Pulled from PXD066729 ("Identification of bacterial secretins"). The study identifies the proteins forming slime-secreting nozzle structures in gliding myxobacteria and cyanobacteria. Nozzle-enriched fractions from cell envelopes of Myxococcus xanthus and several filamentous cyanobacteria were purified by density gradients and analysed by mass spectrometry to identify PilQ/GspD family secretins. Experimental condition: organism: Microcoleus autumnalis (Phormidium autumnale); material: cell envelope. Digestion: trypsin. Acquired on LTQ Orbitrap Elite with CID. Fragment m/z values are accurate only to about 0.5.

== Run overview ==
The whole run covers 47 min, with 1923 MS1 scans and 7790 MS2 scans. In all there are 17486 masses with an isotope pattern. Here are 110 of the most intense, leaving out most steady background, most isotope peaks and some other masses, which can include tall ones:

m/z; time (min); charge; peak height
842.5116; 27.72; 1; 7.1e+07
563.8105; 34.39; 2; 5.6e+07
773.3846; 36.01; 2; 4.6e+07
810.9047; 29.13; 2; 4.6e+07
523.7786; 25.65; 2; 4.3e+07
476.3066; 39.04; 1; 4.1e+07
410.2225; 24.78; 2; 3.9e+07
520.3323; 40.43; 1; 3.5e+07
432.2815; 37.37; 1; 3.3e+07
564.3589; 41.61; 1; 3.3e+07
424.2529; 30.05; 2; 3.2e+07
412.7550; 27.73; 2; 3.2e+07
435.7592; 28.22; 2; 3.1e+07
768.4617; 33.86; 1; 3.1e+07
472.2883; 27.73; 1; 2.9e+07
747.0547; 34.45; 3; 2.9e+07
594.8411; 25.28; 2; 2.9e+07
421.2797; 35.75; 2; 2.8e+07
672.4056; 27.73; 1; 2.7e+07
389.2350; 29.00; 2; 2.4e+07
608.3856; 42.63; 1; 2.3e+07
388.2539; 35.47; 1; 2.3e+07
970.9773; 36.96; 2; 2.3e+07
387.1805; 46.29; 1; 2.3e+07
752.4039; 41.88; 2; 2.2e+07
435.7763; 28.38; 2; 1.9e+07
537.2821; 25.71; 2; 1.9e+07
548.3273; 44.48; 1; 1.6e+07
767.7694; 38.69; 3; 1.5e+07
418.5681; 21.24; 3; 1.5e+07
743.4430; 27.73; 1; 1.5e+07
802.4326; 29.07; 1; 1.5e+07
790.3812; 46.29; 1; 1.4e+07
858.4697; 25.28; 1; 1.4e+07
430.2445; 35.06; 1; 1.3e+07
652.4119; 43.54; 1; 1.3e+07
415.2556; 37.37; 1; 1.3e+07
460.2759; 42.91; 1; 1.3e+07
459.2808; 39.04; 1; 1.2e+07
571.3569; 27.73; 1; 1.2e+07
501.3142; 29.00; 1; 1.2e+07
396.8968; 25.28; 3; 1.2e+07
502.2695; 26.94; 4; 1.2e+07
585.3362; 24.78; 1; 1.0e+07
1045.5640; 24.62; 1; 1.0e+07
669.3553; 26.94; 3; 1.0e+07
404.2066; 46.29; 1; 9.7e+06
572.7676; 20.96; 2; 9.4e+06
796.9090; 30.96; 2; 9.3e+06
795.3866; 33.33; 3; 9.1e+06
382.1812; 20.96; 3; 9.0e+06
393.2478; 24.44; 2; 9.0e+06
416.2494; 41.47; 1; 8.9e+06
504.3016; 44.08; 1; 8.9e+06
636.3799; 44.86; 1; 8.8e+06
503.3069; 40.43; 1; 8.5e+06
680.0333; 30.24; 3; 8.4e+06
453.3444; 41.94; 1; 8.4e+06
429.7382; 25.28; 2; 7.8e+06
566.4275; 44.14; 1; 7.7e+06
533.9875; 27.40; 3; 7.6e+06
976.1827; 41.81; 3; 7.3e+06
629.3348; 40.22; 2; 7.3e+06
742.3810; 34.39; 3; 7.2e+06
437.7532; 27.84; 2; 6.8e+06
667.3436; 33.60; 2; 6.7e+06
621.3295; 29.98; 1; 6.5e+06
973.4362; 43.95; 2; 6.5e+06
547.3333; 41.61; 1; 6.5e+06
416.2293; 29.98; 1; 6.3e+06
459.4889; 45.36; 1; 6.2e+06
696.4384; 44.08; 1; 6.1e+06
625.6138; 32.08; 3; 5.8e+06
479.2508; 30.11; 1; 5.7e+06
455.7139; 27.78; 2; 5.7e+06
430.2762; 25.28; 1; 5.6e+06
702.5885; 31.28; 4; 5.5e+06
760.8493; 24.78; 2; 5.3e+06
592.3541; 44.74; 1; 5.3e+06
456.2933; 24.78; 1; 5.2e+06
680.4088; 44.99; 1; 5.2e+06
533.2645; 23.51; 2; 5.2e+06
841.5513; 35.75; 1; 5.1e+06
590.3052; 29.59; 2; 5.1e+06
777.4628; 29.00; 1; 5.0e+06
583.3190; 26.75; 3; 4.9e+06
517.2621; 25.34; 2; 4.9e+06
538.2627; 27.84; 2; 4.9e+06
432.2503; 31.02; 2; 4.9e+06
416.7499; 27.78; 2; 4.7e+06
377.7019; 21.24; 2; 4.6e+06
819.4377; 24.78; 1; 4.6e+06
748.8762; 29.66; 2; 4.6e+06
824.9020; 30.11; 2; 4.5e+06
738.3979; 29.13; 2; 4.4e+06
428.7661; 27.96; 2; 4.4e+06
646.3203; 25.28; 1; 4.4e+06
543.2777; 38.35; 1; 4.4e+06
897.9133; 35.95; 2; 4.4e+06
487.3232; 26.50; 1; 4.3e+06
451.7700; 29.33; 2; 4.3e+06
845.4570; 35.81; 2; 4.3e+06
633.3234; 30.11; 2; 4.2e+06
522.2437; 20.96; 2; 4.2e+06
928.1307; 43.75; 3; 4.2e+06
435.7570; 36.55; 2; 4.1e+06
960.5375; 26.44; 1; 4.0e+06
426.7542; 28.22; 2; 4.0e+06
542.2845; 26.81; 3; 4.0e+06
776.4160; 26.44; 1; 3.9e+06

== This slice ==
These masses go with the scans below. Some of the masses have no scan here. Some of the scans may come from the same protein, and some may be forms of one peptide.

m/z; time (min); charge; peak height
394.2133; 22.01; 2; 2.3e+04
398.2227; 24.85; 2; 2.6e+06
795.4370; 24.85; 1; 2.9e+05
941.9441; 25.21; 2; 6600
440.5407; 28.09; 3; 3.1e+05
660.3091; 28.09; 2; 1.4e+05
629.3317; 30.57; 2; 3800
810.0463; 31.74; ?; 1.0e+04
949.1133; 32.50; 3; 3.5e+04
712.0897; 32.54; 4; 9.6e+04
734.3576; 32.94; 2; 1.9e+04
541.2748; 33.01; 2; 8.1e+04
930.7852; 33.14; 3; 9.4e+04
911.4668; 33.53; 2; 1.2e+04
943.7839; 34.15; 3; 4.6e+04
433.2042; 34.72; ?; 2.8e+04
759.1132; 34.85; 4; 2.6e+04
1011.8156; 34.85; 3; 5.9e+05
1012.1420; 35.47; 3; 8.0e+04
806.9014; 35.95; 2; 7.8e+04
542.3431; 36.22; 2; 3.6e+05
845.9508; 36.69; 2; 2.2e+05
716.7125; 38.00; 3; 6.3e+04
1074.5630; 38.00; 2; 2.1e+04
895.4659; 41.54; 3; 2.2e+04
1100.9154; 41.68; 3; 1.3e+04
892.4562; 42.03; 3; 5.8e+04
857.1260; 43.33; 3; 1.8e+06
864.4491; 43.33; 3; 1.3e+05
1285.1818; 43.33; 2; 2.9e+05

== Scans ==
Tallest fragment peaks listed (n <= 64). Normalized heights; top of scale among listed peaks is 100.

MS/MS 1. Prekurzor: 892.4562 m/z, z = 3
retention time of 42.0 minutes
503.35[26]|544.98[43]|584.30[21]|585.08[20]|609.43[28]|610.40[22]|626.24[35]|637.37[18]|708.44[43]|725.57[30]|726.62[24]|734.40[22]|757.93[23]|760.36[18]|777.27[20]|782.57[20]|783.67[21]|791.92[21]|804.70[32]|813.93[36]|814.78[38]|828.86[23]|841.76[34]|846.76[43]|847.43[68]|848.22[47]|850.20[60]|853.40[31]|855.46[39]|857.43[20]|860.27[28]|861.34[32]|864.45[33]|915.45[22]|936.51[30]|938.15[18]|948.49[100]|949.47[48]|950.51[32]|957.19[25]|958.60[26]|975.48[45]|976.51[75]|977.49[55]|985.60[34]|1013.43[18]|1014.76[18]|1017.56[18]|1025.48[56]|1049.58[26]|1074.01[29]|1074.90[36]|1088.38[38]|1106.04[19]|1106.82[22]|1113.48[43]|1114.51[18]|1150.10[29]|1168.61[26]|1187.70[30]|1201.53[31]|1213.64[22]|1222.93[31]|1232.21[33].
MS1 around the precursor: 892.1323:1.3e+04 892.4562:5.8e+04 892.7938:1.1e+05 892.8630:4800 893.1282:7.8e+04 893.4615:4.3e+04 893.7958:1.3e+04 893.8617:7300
Annotation:
  503.35 y4
  760.36 y6 +QQ[Deamidated]
  847.43 y7 +S
  976.51 y8 +E
  804.70 y14++
  861.34 y15++ +I
  1025.48 y19++
  1074.90 y20++ +V
  626.24 b6
  725.57 b7 +V
  782.57 b8 +G
  853.40 b9 +A
  915.45 b18++
  936.51 b10-H2O
  1049.58 b11-H2O
  791.92 b16-H2O++
  958.60 b19++ or y8-H2O
  977.49 y8 isotope
Assignment: NVQANVVGATIFLEGSVESQQ[Deamidated]DLQK
Probability correct: 30%
Alternative assignments: NVQANVVGATIFLEGSVESQ[Deamidated]QDLQK, 30%; NVQANVVGATIFLEGSVESQQDLQ[Deamidated]K, 25%
Protein: Protein transporter, outer bacterial membrane secretin (Secretin) family (MXAN_3106, Q1D7R4, Myxococcus xanthus)

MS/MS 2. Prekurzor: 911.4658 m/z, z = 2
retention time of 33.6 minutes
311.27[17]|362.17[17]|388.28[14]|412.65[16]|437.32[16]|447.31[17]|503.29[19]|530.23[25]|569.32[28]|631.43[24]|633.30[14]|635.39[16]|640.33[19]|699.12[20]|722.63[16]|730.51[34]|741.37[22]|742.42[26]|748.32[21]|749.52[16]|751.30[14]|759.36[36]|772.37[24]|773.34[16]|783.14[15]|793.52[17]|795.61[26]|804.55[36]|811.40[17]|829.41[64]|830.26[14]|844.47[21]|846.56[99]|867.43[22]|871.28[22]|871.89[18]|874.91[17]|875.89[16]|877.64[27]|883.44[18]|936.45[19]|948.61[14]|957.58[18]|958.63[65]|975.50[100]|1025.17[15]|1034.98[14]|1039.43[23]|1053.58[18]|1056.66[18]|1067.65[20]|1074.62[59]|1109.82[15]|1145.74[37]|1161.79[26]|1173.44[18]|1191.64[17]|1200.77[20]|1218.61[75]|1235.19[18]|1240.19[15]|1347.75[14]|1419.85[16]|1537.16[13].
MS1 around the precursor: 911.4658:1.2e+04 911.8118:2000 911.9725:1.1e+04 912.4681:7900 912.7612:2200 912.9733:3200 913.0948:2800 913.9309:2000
Annotation:
  388.28 y3 +LQK
  503.29 y4 +D
  631.43 y5 +Q
  759.36 y6 +Q
  846.56 y7 +S
  975.50 y8 +E
  1074.62 y9 +V
  1161.79 y10 +S
  1218.61 y11 +G
  1347.75 y12 +E
  804.55 y14++ +FL
  362.17 b3 +TIF
  748.32 b7
  1191.64 b11
  741.37 y6-H2O
  742.42 y6-NH3
  957.58 y8-H2O
  1056.66 y9-H2O
  730.51 b7-H2O
  447.31 a4
  633.30 a6
  829.41 b8-H2O or y7-NH3
  958.63 b9-H2O or y8-NH3
Assignment: TIFLEGSVESQQDLQK
Probability correct: 99%
Protein: Protein transporter, outer bacterial membrane secretin (Secretin) family (MXAN_3106, Q1D7R4, Myxococcus xanthus)

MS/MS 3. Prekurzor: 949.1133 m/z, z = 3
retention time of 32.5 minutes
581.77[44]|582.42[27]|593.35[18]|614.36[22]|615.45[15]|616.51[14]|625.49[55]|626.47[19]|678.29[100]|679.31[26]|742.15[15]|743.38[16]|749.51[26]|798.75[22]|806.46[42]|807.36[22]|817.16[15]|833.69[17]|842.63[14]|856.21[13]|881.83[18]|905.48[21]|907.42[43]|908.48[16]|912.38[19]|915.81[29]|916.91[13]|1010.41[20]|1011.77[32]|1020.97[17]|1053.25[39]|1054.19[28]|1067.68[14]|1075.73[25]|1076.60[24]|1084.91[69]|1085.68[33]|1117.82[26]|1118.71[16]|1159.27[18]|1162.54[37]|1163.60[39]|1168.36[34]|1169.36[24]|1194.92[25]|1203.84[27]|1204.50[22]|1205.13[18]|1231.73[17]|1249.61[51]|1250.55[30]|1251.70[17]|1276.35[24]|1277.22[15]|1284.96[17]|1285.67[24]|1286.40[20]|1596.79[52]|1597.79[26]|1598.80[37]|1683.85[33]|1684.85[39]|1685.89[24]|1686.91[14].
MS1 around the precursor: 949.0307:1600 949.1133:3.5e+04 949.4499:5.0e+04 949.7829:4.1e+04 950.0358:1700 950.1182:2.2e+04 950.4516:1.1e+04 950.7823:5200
Annotation:
  678.29 y5
  806.46 y7 +GA
  907.42 y8 +T
  1162.54 y11 +PGT
  1249.61 y12 +S
  625.49 y12++
  817.16 y15++ +HFV
  1053.25 y21++
  1117.82 y22++ +E
  1168.36 y23++ +T
  1203.84 y24++ +A
  1596.79 b15
  1683.85 b16 +S
  842.63 b16++
  1020.97 b20++
  1084.91 b22++ +GA
  1159.27 y23-H2O++
  1011.77 b20-H2O++
  1075.73 b22-H2O++
  749.51 b14++ or y6
  679.31 y5 isotope
  807.36 y7 isotope
  908.48 y8 isotope
  1250.55 y12 isotope
  1597.79 b15 isotope
  1684.85 b16 isotope
Assignment: IYYATESLGSGAHFVSPGTTGAPC[Carbamidomethyl]M[Oxidation]VR
Probability correct: 99%
Protein: Lipoprotein (MXAN_1689, Q1DBN2, Myxococcus xanthus)

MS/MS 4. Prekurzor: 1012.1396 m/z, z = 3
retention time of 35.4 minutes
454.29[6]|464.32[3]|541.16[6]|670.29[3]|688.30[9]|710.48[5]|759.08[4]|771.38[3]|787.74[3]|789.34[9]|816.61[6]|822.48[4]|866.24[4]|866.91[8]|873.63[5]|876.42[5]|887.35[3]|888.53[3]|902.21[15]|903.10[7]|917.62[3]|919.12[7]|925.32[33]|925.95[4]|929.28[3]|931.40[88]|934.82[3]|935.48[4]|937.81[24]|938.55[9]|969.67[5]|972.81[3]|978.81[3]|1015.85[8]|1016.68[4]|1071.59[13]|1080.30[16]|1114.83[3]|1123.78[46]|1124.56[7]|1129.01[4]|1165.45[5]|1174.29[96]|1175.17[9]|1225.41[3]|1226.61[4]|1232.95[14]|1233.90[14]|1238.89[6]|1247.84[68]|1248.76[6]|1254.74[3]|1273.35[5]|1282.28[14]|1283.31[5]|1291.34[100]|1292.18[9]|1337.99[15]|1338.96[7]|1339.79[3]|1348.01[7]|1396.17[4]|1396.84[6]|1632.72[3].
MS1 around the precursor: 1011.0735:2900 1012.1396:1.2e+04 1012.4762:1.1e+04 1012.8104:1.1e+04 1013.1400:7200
Annotation:
  464.32 y4
  710.48 y6 +FV
  873.63 y7 +Y
  1226.61 y10 +SQ[Deamidated]H
  816.61 y14++
  866.91 y15++ +T
  902.21 y16++ +A
  937.81 y17++ +A
  1015.85 y19++ +GV
  1080.30 y20++ +Q
  1123.78 y21++ +S
  1174.29 y22++ +T
  1247.84 y23++ +F
  1291.34 y24++ +S
  1396.17 y26++ +PL
  931.40 y26+++
  454.29 b5
  541.16 b6 +S
  688.30 b7 +F
  789.34 b8 +T
  876.42 b9 +S
  1282.28 y24-H2O++
  925.32 y26-H2O+++
  670.29 b7-H2O
  771.38 b8-H2O
Assignment: AGDPLSFTSQGVAATGGYQSQ[Deamidated]HYFVSETK
Probability correct: 65%
Alternative assignments: AGDPLSFTSQGVAATGGYQ[Deamidated]SQHYFVSETK, 30%
Protein: Lipoprotein (MXAN_1689, Q1DBN2, Myxococcus xanthus)

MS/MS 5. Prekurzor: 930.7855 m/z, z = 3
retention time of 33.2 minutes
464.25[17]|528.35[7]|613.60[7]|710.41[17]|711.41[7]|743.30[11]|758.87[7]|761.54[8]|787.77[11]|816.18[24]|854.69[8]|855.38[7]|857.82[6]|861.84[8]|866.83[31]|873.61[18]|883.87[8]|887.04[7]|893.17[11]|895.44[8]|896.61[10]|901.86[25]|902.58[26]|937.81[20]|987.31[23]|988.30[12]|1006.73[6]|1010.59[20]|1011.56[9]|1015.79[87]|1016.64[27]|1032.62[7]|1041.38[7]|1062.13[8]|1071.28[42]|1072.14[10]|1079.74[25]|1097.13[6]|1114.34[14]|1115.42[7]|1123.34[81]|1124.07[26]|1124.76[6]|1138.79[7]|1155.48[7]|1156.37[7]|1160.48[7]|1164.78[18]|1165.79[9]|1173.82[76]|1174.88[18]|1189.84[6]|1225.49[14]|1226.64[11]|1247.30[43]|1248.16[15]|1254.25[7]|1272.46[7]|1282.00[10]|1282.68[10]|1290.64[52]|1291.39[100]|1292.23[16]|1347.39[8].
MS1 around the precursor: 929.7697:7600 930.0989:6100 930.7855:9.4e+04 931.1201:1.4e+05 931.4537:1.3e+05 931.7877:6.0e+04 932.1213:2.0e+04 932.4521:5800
Annotation:
  464.25 y4
  710.41 y6 +FV
  873.61 y7 +Y
  1010.59 y8 +H
  1225.49 y10 +SQ
  613.60 y10++
  758.87 y12++ +YQ
  787.77 y13++ +G
  816.18 y14++ +G
  866.83 y15++ +T
  901.86 y16++ +A
  937.81 y17++ +A
  987.31 y18++ +V
  1015.79 y19++ +G
  1079.74 y20++ +Q
  1123.34 y21++ +S
  1173.82 y22++ +T
  1247.30 y23++ +F
  1290.64 y24++ +S
  1347.39 y25++ +L
  761.54 b7
  1160.48 b12
  1272.46 b24++
  528.35 b5-H2O
  711.41 y6 isotope
  1011.56 y8 isotope
  1226.64 y10 isotope
Assignment: PLSFTSQGVAATGGYQSQHYFVSETK
Probability correct: 99%
Protein: Lipoprotein (MXAN_1689, Q1DBN2, Myxococcus xanthus)

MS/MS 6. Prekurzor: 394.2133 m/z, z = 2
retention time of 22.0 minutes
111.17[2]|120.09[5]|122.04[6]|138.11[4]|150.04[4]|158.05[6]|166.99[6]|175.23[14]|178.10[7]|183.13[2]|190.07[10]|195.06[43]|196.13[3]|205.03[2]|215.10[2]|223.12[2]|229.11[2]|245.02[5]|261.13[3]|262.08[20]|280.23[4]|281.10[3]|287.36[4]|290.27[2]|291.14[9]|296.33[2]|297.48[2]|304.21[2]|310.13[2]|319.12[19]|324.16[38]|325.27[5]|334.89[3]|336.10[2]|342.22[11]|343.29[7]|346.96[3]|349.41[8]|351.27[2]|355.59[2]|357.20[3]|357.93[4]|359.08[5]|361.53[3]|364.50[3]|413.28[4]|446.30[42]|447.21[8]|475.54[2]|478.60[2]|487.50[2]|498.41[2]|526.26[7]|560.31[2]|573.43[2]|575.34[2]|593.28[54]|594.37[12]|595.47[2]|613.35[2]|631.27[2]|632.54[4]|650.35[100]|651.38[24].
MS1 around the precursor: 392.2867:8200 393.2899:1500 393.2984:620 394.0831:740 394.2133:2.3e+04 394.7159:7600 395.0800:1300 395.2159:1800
Annotation:
  175.23 y1 +R
  262.08 y2 +S
  446.30 y4 +AI
  593.28 y5 +F
  650.35 y6 +G
  195.06 b2 +HG
  342.22 b3 +F
  413.28 b4 +A
  526.26 b5 +I
  158.05 y1-NH3
  357.20 y3-H2O
  575.34 y5-H2O
  324.16 b3-H2O
  166.99 a2
  120.09 Imm-F
  447.21 y4 isotope
  594.37 y5 isotope
  651.38 y6 isotope
Assignment: HGFAISR
Probability correct: 99%
Protein: Lipoprotein (MXAN_2183, Q1DAB7, Myxococcus xanthus)

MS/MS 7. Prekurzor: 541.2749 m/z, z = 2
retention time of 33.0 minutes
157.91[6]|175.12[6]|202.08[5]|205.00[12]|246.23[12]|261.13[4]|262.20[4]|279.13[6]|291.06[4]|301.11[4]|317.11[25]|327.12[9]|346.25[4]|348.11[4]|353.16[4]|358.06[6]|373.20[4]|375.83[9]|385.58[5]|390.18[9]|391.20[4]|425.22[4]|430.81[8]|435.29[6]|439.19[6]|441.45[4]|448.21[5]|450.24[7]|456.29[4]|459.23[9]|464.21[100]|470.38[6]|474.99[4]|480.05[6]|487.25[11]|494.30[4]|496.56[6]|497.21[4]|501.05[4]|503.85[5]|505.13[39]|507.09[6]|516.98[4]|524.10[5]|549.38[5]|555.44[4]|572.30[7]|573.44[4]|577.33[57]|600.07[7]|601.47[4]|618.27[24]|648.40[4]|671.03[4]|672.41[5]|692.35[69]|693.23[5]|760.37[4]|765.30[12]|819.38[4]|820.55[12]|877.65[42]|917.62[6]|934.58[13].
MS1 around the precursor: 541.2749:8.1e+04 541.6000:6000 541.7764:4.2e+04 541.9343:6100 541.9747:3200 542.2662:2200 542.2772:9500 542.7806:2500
Annotation:
  175.12 y1 +R
  246.23 y2 +A
  317.11 y3 +A
  464.21 y4 +F
  577.33 y5 +I
  692.35 y6 +D
  820.55 y7 +Q
  877.65 y8 +G
  934.58 y9 +G
  205.00 b2 +FG
  262.20 b3 +G
  390.18 b4 +Q
  505.13 b5 +D
  618.27 b6 +I
  765.30 b7 +F
  373.20 b4-NH3
  487.25 b5-H2O
  819.38 b8-NH3
  693.23 y6 isotope
Assignment: FGGQDIFAAR
Probability correct: 99%
Protein: Lipoprotein (MXAN_2183, Q1DAB7, Myxococcus xanthus)

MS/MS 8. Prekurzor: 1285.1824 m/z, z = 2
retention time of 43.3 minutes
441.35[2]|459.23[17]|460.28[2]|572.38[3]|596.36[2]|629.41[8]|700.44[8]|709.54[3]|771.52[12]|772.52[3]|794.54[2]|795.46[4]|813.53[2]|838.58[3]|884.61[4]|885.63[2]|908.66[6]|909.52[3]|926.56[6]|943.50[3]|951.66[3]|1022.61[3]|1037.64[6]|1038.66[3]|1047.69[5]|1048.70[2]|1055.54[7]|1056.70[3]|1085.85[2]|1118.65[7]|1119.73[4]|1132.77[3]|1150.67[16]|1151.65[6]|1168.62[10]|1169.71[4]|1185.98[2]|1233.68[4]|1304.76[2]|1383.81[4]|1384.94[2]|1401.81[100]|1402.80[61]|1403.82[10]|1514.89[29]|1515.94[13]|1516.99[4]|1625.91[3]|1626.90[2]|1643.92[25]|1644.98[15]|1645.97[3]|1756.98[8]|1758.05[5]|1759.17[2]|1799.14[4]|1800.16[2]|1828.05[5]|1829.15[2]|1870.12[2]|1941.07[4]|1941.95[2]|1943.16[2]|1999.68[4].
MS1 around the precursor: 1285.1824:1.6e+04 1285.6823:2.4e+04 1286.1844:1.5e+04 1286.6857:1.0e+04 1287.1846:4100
Annotation:
  459.23 y5
  572.38 y6 +L
  629.41 y7 +G
  700.44 y8 +A
  771.52 y9 +A
  884.61 y10 +I
  1047.69 y11 +Y
  1118.65 y12 +A
  1233.68 y13 +D
  1304.76 y14 +A
  1401.81 y15 +P
  1514.89 y16 +L
  1643.92 y17 +E
  1756.98 y18 +I
  1828.05 y19 +A
  1085.85 y23++
  813.53 b9
  926.56 b10 +I
  1055.54 b11 +E
  1168.62 b12 +L
  1870.12 b19
  1941.07 b20 +A
  441.35 y5-H2O
  1383.81 y15-H2O
  1625.91 y17-H2O
  795.46 b9-H2O
  908.66 b10-H2O
  1037.64 b11-H2O
  1150.67 b12-H2O
  460.28 y5 isotope
  772.52 y9 isotope
  885.63 y10 isotope
  1048.70 y11 isotope
  1056.70 b11 isotope
  1119.73 y12 isotope
  1169.71 b12 isotope
  1384.94 y15-H2O isotope
  1402.80 y15 isotope
  1515.94 y16 isotope
  1644.98 y17 isotope
  1758.05 y18 isotope
  1829.15 y19 isotope
  1941.95 b20 isotope
Assignment: AQTVGIGDAIELPADAYIAAGLPGTGK
Probability correct: 99%
Protein: Lipoprotein (MXAN_1689, Q1DBN2, Myxococcus xanthus)

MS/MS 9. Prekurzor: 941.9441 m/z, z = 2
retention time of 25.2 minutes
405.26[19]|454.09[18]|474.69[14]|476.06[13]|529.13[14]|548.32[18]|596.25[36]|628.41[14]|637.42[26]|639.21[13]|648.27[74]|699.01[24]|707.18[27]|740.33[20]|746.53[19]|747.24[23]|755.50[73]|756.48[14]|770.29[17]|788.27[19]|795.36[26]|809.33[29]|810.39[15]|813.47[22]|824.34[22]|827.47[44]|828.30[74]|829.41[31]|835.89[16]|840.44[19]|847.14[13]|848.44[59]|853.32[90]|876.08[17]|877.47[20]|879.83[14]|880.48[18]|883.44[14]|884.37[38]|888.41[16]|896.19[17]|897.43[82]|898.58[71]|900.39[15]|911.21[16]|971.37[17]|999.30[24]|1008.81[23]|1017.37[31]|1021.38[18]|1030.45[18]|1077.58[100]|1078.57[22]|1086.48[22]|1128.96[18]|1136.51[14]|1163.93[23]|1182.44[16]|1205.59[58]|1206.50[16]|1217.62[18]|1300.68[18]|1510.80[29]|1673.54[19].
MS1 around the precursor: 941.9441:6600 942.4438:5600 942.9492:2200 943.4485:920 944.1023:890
Annotation:
  405.26 y4
  648.27 y7 +TAA
  747.24 y8 +V
  848.44 y9 +T
  1077.58 y12 +GTA
  1205.59 y14 +GA
  1510.80 y17 +TGM[Oxidation]
  884.37 y20++ +GTV
  1136.51 b13
  788.27 b9-H2O
  1017.37 b12-H2O
  1217.62 b14-H2O
  1078.57 y12 isotope
  1206.50 y14 isotope
Assignment: DGTVTGM[Oxidation]GAGTATVTAASGNK
Probability correct: 99%
Protein: Bacterial Ig-like domain protein (MXAN_6749, Q1CXK7, Myxococcus xanthus)

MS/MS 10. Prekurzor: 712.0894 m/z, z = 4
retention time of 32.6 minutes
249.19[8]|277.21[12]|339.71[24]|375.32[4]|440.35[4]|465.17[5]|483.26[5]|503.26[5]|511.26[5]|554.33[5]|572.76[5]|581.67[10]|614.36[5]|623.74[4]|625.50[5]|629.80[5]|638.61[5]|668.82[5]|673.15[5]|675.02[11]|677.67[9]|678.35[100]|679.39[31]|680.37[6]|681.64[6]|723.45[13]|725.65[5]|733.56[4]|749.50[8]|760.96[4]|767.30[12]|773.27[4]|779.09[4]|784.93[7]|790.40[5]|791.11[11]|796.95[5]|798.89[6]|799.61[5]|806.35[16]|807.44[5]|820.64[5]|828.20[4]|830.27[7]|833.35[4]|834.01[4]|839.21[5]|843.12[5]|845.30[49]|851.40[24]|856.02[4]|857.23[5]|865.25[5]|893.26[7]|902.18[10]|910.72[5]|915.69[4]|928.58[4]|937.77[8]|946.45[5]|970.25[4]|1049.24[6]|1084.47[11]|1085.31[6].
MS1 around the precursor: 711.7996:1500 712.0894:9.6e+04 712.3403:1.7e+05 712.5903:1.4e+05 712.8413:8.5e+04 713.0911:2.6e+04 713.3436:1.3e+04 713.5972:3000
The same neutral mass as scan 3, at another charge and at about the same time. Shared peaks include that scan's b22++, y5 and y7.
Annotation:
  678.35 y5
  339.71 y5++
  806.35 y7 +GA
  675.02 y13++
  277.21 b2 +IY
  440.35 b3 +Y
  511.26 b4 +A
  798.89 b15++
  1049.24 b21++
  1084.47 b22++ +A
  723.45 b6-H2O
  249.19 a2
  749.50 y6 or b14++
  679.39 y5 isotope
  807.44 y7 isotope
Assignment: IYYATESLGSGAHFVSPGTTGAPC[Carbamidomethyl]M[Oxidation]VR
Probability correct: 90%
Protein: Lipoprotein (MXAN_1689, Q1DBN2, Myxococcus xanthus)

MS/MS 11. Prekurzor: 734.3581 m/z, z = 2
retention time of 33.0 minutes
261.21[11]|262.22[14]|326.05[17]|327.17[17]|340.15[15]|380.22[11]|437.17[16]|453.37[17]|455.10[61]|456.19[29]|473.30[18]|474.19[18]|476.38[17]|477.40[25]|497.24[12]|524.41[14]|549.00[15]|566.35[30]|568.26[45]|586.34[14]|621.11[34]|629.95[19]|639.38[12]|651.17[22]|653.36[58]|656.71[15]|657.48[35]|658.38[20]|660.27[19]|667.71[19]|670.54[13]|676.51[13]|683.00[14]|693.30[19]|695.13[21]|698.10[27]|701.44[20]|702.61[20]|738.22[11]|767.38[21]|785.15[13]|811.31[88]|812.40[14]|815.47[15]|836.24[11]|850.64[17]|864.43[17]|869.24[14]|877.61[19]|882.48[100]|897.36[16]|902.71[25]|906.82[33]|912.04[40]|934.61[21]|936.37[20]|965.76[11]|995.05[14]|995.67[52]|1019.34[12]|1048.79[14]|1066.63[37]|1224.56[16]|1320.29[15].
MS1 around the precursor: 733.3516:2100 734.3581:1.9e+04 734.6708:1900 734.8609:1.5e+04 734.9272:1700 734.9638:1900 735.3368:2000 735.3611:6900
Annotation:
  453.37 y3 +YDR
  566.35 y4 +L
  653.36 y5 +S
  811.31 y7 +SA
  882.48 y8 +A
  995.67 y9 +L
  1066.63 y10 +A
  1224.56 y12 +GT
  473.30 b6
  586.34 b7 +L
  657.48 b8 +A
  815.47 b10 +SA
  455.10 b6-H2O
  568.26 b7-H2O
  639.38 b8-H2O
  658.38 b8 isotope
  812.40 y7 isotope
Assignment: DGAGTALASASLYDR
Probability correct: 99%
Protein: Kelch motif/HYR domain protein (MXAN_6245, Q1CYZ9, Myxococcus xanthus)

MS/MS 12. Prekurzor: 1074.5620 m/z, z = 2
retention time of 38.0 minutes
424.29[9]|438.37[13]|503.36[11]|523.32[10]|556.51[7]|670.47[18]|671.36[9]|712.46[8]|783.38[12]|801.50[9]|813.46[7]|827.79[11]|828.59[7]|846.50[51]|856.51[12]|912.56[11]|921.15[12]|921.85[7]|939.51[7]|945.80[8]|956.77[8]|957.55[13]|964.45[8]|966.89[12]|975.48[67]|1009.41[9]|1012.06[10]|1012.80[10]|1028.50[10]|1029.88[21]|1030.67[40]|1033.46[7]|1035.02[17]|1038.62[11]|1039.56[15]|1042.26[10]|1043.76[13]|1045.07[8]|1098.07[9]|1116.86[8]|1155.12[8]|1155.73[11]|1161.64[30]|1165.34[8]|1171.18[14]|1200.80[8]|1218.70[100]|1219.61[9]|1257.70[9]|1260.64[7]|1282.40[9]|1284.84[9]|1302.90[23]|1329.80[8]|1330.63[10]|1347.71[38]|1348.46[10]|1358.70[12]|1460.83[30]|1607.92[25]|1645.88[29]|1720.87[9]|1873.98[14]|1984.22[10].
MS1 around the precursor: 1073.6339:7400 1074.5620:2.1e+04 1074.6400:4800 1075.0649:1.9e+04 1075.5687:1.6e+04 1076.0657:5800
Against scan 2, this peptide measures about 326.19 Da heavier. Recurring here: that scan's y4, y7, y8, y10, y11 and y12.
Annotation:
  503.36 y4
  846.50 y7 +SQQ
  975.48 y8 +E
  1161.64 y10 +SV
  1218.70 y11 +G
  1347.71 y12 +E
  1460.83 y13 +L
  1607.92 y14 +F
  1720.87 y15 +I
  801.50 b8
  1302.90 b13
  1645.88 b16 +SQQ
  1873.98 b18 +DL
  957.55 y8-H2O
  1329.80 y12-H2O
  1330.63 y12-NH3
  523.32 b6-H2O
  670.47 b7-H2O
  912.56 b9-H2O
  1155.73 b12-H2O
  1284.84 b13-H2O
  671.36 b7-H2O isotope
  1219.61 y11 isotope
Assignment: VVGATIFLEGSVESQQDLQK
Probability correct: 99%
Protein: Protein transporter, outer bacterial membrane secretin (Secretin) family (MXAN_3106, Q1D7R4, Myxococcus xanthus)

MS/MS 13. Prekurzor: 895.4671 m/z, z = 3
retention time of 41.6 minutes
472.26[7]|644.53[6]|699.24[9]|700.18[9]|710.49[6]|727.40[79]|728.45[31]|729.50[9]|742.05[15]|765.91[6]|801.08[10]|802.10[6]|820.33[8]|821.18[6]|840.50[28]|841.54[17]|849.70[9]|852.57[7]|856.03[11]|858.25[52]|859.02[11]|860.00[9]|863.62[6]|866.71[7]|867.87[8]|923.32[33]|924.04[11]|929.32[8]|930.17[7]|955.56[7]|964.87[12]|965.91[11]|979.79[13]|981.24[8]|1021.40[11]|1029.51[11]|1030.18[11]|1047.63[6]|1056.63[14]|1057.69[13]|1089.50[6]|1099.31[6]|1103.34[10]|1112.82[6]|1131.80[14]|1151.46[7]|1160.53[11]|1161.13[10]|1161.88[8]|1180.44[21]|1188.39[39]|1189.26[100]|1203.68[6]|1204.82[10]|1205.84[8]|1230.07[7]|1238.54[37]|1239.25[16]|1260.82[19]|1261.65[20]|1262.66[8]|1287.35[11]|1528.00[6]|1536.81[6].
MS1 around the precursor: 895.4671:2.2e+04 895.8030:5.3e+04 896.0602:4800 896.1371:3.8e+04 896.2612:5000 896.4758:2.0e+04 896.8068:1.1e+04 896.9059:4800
Annotation:
  472.26 y4
  727.40 y7 +PGT
  840.50 y8 +I
  955.56 y9 +D
  1056.63 y10 +T
  1203.68 y11 +F
  1260.82 y12 +G
  699.24 y13++ +H
  929.32 y18++
  964.87 y19++ +A
  1188.39 y24++
  858.25 y26+++ +PV
  644.53 b14++
  923.32 b19++
  979.79 b20++ +I
  710.49 y7-NH3
  1047.63 b22-H2O++
  1029.51 y20++ or b11-NH3
  728.45 y7 isotope
  841.54 y8 isotope
Assignment: LPVGGGFEAFAIAGHGFTDIPGTPSIR
Probability correct: 99%
Protein: OmpA domain protein (MXAN_6246, Q1CYZ8, Myxococcus xanthus)

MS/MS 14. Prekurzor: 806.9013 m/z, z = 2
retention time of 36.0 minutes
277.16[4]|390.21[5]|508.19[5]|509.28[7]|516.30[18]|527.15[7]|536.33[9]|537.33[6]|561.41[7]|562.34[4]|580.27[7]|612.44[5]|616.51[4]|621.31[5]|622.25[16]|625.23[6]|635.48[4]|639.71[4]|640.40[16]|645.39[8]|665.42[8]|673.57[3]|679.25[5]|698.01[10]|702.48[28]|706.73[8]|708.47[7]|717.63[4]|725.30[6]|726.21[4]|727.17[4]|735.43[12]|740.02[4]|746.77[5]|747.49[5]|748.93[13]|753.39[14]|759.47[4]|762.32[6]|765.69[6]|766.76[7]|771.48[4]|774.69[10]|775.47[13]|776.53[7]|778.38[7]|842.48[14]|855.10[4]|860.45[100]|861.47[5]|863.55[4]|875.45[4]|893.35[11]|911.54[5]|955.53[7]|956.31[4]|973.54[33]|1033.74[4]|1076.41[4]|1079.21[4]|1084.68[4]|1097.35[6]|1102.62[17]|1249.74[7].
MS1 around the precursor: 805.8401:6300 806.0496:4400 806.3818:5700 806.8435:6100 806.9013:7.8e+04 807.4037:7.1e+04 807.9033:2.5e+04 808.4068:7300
Annotation:
  516.30 y5
  645.39 y6 +E
  702.48 y7 +G
  860.45 y9 +GT
  973.54 y10 +I
  1102.62 y11 +E
  1249.74 y12 +F
  640.40 b5
  753.39 b6 +I
  911.54 b8 +GT
  842.48 y9-H2O
  955.53 y10-H2O
  1084.68 y11-H2O
  698.01 y13-H2O++
  622.25 b5-H2O
  735.43 b6-H2O
  893.35 b8-H2O
  612.44 a5
  861.47 y9 isotope
Assignment: LSYFEIGTGEGGNLR
Probability correct: 99%
Protein: Bacterial Ig-like domain protein (MXAN_6749, Q1CXK7, Myxococcus xanthus)

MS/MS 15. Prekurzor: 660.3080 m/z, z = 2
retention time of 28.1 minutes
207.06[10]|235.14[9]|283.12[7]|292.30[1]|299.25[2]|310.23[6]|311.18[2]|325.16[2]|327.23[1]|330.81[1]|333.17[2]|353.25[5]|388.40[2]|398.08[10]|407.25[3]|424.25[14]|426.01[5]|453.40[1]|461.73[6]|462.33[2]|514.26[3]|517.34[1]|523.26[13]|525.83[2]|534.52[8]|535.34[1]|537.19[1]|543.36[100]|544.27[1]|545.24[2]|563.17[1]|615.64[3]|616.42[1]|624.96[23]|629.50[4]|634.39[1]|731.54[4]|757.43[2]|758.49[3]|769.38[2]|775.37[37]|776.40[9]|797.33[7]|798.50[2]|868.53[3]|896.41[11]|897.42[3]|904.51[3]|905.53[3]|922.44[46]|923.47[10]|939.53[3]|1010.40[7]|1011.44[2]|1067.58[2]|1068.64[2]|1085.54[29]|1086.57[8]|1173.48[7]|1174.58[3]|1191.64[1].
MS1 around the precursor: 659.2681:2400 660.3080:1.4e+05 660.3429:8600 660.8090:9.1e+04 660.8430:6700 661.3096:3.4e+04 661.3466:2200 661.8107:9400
Annotation:
  310.23 y2 +YK
  424.25 y3 +N
  523.26 y4 +V
  775.37 y6 +DH
  388.40 y6++
  922.44 y7 +F
  461.73 y7++
  1085.54 y8 +Y
  543.36 y8++
  624.96 y9++ +Y
  235.14 b2 +AY
  398.08 b3 +Y
  545.24 b4 +F
  797.33 b6 +DH
  896.41 b7 +V
  1010.40 b8 +N
  1173.48 b9 +Y
  407.25 y3-NH3
  757.43 y6-H2O
  904.51 y7-H2O
  1067.58 y8-H2O
  534.52 y8-H2O++
  207.06 a2
  769.38 a6
  776.40 y6 isotope
  798.50 b6 isotope
  897.42 b7 isotope
  923.47 y7 isotope
  1011.44 b8 isotope
  1086.57 y8 isotope
  1174.58 b9 isotope
Assignment: AYYFDHVNYK
Probability correct: 99%
Protein: Lipoprotein (MXAN_1689, Q1DBN2, Myxococcus xanthus)

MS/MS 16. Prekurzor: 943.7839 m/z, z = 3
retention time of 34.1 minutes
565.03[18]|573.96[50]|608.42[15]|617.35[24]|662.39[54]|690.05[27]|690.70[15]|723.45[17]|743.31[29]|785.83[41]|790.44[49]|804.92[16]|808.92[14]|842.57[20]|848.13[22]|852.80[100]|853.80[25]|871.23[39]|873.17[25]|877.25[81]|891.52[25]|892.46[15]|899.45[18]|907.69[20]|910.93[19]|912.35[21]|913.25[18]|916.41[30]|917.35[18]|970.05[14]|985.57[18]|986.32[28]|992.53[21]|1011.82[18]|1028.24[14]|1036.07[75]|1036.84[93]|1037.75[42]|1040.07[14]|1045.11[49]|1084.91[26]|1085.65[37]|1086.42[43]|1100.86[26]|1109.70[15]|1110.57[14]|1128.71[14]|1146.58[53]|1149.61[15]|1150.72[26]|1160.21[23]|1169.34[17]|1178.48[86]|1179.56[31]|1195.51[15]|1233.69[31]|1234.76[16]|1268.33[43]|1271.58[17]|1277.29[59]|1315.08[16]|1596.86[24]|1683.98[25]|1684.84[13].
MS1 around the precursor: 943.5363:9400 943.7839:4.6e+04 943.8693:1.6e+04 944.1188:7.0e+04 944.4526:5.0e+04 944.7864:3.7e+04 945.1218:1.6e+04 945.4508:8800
Against scan 3, this peptide measures about 15.99 Da lighter. The peaks in common include scan 3's b15, b16, b16++ and b22++. Shifted by that mass: scan 3's y5 to 662.39, y7 to 790.44, y8 to 891.52, y11 to 1146.58, y12 to 1233.69.
Annotation:
  662.39 y5
  790.44 y7 +GA
  891.52 y8 +T
  992.53 y9 +T
  1146.58 y11 +PG
  573.96 y11++
  1233.69 y12 +S
  617.35 y12++
  808.92 y15++ +HFV
  873.17 y17++ +GA
  916.41 y18++ +S
  1045.11 y21++ +SLG
  1109.70 y22++ +E
  1160.21 y23++ +T
  1277.29 y25++ +YA
  1085.65 b10
  1596.86 b15
  1683.98 b16 +S
  842.57 b16++
  970.05 b19++ +PGT
  1084.91 b22++ +TGA
  723.45 b6-H2O
  1040.07 b21-H2O++
  1195.51 y24++ or b12-H2O
  892.46 y8 isotope
  1234.76 y12 isotope
  1684.84 b16 isotope
Assignment: IYYATESLGSGAHFVSPGTTGAPC[Carbamidomethyl]MVR
Probability correct: 99%
Protein: Lipoprotein (MXAN_1689, Q1DBN2, Myxococcus xanthus)

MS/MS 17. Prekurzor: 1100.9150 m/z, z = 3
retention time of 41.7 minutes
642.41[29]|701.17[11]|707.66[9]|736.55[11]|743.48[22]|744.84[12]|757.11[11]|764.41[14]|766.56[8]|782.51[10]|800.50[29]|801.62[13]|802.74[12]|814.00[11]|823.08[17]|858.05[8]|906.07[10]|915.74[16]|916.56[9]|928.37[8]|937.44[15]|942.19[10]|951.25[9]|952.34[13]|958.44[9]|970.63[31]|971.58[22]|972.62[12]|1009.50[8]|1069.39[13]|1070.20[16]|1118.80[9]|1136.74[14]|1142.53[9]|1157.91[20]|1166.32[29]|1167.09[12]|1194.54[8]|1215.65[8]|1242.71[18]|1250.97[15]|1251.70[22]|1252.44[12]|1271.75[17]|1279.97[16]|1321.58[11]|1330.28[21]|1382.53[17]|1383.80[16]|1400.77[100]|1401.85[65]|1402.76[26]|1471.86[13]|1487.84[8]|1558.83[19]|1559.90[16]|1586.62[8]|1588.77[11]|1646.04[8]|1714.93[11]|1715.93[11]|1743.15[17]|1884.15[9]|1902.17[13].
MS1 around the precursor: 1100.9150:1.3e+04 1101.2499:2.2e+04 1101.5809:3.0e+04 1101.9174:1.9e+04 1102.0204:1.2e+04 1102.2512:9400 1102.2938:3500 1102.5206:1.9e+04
Annotation:
  642.41 y6
  743.48 y7 +T
  800.50 y8 +G
  970.63 y10 +GL
  1400.77 y14
  701.17 y14++
  1471.86 y15 +A
  736.55 y15++
  1558.83 y16 +S
  1714.93 y18 +GV
  858.05 y18++
  1487.84 b15
  1743.15 b18 +VGV
  915.74 b19++ +S
  951.25 b20++ +A
  1166.32 b24++
  1194.54 b25++ +G
  1279.97 b27++ +LG
  1330.28 b28++ +T
  782.51 y8-H2O
  942.19 b20-H2O++
  801.62 y8 isotope
  971.58 y10 isotope
  1401.85 y14 isotope
  1559.90 y16 isotope
  1715.93 y18 isotope
Assignment: LPVIIHQ[Deamidated]GGNGADTLVGVSAPDAFGLGTPELGAR
Probability correct: 30%
Alternative assignments: LPVIIHQGGN[Deamidated]GADTLVGVSAPDAFGLGTPELGAR, 15%
Protein: OmpA domain protein (MXAN_6246, Q1CYZ8, Myxococcus xanthus), if the peptide is right

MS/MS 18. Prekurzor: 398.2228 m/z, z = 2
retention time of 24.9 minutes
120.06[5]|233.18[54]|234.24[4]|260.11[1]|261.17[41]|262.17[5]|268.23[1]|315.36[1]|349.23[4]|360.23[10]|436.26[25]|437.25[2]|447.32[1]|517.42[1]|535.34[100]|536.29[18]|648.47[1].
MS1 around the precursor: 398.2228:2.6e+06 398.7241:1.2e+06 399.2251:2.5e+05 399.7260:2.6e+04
Annotation:
  262.17 y2 +SR
  349.23 y3 +S
  436.26 y4 +S
  535.34 y5 +V
  261.17 b2 +FI
  360.23 b3 +V
  447.32 b4 +S
  233.18 a2
  437.25 y4 isotope
  536.29 y5 isotope
Assignment: FIVSSSR
Probability correct: 99%
Protein: Lipoprotein (MXAN_1689, Q1DBN2, Myxococcus xanthus)

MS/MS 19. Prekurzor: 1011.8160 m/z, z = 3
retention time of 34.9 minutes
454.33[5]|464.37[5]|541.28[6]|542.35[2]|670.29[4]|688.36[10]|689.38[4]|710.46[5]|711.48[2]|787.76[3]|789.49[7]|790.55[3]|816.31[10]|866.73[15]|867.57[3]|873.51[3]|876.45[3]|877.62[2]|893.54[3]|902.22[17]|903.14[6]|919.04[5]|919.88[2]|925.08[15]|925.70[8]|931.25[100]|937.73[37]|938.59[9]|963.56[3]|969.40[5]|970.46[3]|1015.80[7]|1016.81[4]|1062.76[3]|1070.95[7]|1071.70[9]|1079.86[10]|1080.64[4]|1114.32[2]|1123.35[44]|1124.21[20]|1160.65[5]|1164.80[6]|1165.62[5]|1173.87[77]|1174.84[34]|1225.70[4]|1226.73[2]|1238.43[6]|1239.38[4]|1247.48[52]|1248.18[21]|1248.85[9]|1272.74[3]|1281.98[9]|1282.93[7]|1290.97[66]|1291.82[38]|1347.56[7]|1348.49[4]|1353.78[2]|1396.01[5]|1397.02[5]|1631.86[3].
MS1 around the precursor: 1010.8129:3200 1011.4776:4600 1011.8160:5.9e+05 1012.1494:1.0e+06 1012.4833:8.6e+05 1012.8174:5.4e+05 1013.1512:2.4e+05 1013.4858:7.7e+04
Against scan 5, this peptide measures about 243.09 Da heavier. The peaks in common include scan 5's y16++, y17++, y19++, y20++, y21++, y22++, y23++ and y24++.
Annotation:
  464.37 y4
  710.46 y6 +FV
  873.51 y7 +Y
  1225.70 y10 +SQH
  1353.78 y11 +Q
  816.31 y14++ +GGY
  866.73 y15++ +T
  902.22 y16++ +A
  937.73 y17++ +A
  1015.80 y19++ +GV
  1079.86 y20++ +Q
  1123.35 y21++ +S
  1173.87 y22++ +T
  1247.48 y23++ +F
  1290.97 y24++ +S
  1396.01 y26++ +PL
  931.25 y26+++
  454.33 b5
  541.28 b6 +S
  688.36 b7 +F
  789.49 b8 +T
  876.45 b9 +S
  1160.65 b12 +QGV
  670.29 b7-H2O
  1281.98 y24-H2O++ or y24-NH3++
  542.35 b6 isotope
  689.38 b7 isotope
  711.48 y6 isotope
  790.55 b8 isotope
  1226.73 y10 isotope
Assignment: AGDPLSFTSQGVAATGGYQSQHYFVSETK
Probability correct: 99%
Protein: Lipoprotein (MXAN_1689, Q1DBN2, Myxococcus xanthus)

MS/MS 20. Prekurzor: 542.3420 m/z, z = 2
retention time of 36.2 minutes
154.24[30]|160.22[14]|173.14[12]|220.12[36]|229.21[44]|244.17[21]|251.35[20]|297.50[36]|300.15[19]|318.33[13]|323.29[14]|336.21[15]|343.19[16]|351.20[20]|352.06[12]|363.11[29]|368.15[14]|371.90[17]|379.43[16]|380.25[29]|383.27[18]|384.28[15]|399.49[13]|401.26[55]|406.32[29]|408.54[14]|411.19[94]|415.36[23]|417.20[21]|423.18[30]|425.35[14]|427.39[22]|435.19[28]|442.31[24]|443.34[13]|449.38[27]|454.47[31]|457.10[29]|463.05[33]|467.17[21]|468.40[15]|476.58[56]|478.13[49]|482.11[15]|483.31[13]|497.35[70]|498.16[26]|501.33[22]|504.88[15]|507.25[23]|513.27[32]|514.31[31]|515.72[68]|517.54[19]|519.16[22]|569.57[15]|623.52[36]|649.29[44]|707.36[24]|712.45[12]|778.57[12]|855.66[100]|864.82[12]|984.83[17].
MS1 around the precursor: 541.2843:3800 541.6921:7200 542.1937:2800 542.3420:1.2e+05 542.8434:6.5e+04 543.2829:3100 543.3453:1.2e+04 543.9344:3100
Annotation:
  515.72 y5
  855.66 y8 +NLL
  984.83 y9 +E
  229.21 b2 +VE
  343.19 b3 +N
  569.57 b5 +LL
Assignment: VENLLVVGIK
Probability correct: 85%
Protein: Protein transporter, outer bacterial membrane secretin (Secretin) family (MXAN_3106, Q1D7R4, Myxococcus xanthus)

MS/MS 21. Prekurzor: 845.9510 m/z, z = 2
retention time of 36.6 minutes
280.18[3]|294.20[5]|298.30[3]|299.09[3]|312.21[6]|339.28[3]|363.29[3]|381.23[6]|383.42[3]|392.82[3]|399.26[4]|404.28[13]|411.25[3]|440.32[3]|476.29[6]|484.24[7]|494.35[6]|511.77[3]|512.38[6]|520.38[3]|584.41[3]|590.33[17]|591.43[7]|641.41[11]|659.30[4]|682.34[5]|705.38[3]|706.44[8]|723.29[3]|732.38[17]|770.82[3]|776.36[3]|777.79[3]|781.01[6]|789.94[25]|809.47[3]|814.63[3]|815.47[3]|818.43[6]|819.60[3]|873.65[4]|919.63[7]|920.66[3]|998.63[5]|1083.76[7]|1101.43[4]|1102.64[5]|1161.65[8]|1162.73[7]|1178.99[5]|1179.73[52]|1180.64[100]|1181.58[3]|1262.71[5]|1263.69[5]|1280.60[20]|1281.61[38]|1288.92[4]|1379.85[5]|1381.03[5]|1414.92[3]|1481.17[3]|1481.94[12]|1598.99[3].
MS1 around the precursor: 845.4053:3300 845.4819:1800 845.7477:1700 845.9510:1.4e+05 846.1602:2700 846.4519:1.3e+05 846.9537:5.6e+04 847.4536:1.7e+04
Annotation:
  404.28 y4
  590.33 y6 +AD
  705.38 y7 +N[Deamidated]
  818.43 y8 +L
  919.63 y9 +T
  1179.73 y11 +PY
  1280.60 y12 +T
  1379.85 y13 +V
  312.21 b3 +LPT
  411.25 b4 +V
  512.38 b5 +T
  1161.65 y11-H2O
  1262.71 y12-H2O
  294.20 b3-H2O
  494.35 b5-H2O
  383.42 a4
  484.24 a5
  819.60 y8 isotope
  920.66 y9 isotope
  1381.03 y13 isotope
Assignment: LPTVTPYTLN[Deamidated]ADGSLK
Probability correct: 95%
Protein: Lipoprotein (MXAN_1689, Q1DBN2, Myxococcus xanthus)

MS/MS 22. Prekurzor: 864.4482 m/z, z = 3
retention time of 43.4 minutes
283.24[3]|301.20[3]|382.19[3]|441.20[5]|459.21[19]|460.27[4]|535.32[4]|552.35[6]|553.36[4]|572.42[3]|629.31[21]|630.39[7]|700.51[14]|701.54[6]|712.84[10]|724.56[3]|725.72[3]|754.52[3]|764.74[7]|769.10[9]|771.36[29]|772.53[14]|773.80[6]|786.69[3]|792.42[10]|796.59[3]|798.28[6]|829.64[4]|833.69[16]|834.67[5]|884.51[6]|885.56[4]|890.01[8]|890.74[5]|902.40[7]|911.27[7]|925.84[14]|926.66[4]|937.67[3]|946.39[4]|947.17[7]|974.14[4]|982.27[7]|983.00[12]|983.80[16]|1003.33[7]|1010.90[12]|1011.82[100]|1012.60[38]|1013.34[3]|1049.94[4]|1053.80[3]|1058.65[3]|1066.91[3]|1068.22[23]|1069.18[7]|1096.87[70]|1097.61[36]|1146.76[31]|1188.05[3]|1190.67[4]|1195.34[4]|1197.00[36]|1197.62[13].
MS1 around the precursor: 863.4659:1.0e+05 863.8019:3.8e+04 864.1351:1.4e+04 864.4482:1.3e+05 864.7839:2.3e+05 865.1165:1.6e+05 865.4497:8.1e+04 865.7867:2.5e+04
Annotation: none made
Assignment: no confident match

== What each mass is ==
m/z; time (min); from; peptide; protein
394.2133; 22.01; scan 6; HGFAISR; Lipoprotein (Q1DAB7)
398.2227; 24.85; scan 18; FIVSSSR; Lipoprotein (Q1DBN2)
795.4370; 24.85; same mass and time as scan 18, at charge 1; FIVSSSR; Lipoprotein (Q1DBN2)
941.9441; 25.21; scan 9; DGTVTGM[Oxidation]GAGTATVTAASGNK; Bacterial Ig-like domain protein (Q1CXK7)
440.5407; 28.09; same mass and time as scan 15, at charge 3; AYYFDHVNYK; Lipoprotein (Q1DBN2)
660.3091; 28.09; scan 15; AYYFDHVNYK; Lipoprotein (Q1DBN2)
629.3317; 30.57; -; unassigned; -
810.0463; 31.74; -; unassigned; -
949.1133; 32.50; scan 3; IYYATESLGSGAHFVSPGTTGAPC[Carbamidomethyl]M[Oxidation]VR; Lipoprotein (Q1DBN2)
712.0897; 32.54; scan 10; IYYATESLGSGAHFVSPGTTGAPC[Carbamidomethyl]M[Oxidation]VR; Lipoprotein (Q1DBN2)
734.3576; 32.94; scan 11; DGAGTALASASLYDR; Kelch motif/HYR domain protein (Q1CYZ9)
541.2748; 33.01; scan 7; FGGQDIFAAR; Lipoprotein (Q1DAB7)
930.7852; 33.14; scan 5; PLSFTSQGVAATGGYQSQHYFVSETK; Lipoprotein (Q1DBN2)
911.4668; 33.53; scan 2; TIFLEGSVESQQDLQK; Protein transporter, outer bacterial membrane secretin (Secretin) family (Q1D7R4)
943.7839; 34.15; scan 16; IYYATESLGSGAHFVSPGTTGAPC[Carbamidomethyl]MVR; Lipoprotein (Q1DBN2)
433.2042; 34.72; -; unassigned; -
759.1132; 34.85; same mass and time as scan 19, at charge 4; AGDPLSFTSQGVAATGGYQSQHYFVSETK; Lipoprotein (Q1DBN2)
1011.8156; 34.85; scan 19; AGDPLSFTSQGVAATGGYQSQHYFVSETK; Lipoprotein (Q1DBN2)
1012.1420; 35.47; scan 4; AGDPLSFTSQGVAATGGYQSQ[Deamidated]HYFVSETK (site uncertain); Lipoprotein (Q1DBN2)
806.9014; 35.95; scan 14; LSYFEIGTGEGGNLR; Bacterial Ig-like domain protein (Q1CXK7)
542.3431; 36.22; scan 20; VENLLVVGIK; Protein transporter, outer bacterial membrane secretin (Secretin) family (Q1D7R4)
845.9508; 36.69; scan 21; LPTVTPYTLN[Deamidated]ADGSLK; Lipoprotein (Q1DBN2)
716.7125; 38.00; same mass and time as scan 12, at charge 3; VVGATIFLEGSVESQQDLQK; Protein transporter, outer bacterial membrane secretin (Secretin) family (Q1D7R4)
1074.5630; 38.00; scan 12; VVGATIFLEGSVESQQDLQK; Protein transporter, outer bacterial membrane secretin (Secretin) family (Q1D7R4)
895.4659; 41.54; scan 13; LPVGGGFEAFAIAGHGFTDIPGTPSIR; OmpA domain protein (Q1CYZ8)
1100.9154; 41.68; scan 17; LPVIIHQ[Deamidated]GGNGADTLVGVSAPDAFGLGTPELGAR (only a guess); OmpA domain protein (Q1CYZ8), if the peptide is right
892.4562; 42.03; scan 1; NVQANVVGATIFLEGSVESQQ[Deamidated]DLQK (site uncertain); Protein transporter, outer bacterial membrane secretin (Secretin) family (Q1D7R4)
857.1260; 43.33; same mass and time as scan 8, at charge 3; AQTVGIGDAIELPADAYIAAGLPGTGK; Lipoprotein (Q1DBN2)
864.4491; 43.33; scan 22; unassigned; -
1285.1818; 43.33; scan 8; AQTVGIGDAIELPADAYIAAGLPGTGK; Lipoprotein (Q1DBN2)

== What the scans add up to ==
- Scans 1, 2, 12 and 20: 4 peptides of Protein transporter, outer bacterial membrane secretin (Secretin) family (MXAN_3106, Q1D7R4, Myxococcus xanthus). These scans cover residues 180-204 and 216-225 of its 482 residues.
- Scans 3, 4, 5, 8, 10, 15, 16, 18, 19 and 21: 7 peptides of Lipoprotein (MXAN_1689, Q1DBN2, Myxococcus xanthus). These scans cover residues 62-150 and 244-270 of its 422 residues.
- Scans 6 and 7: 2 peptides of Lipoprotein (MXAN_2183, Q1DAB7, Myxococcus xanthus). These scans cover residues 239-248 and 364-370 of its 436 residues.
- Scans 9 and 14: 2 peptides of Bacterial Ig-like domain protein (MXAN_6749, Q1CXK7, Myxococcus xanthus). These scans cover residues 89-109 and 365-379 of its 496 residues.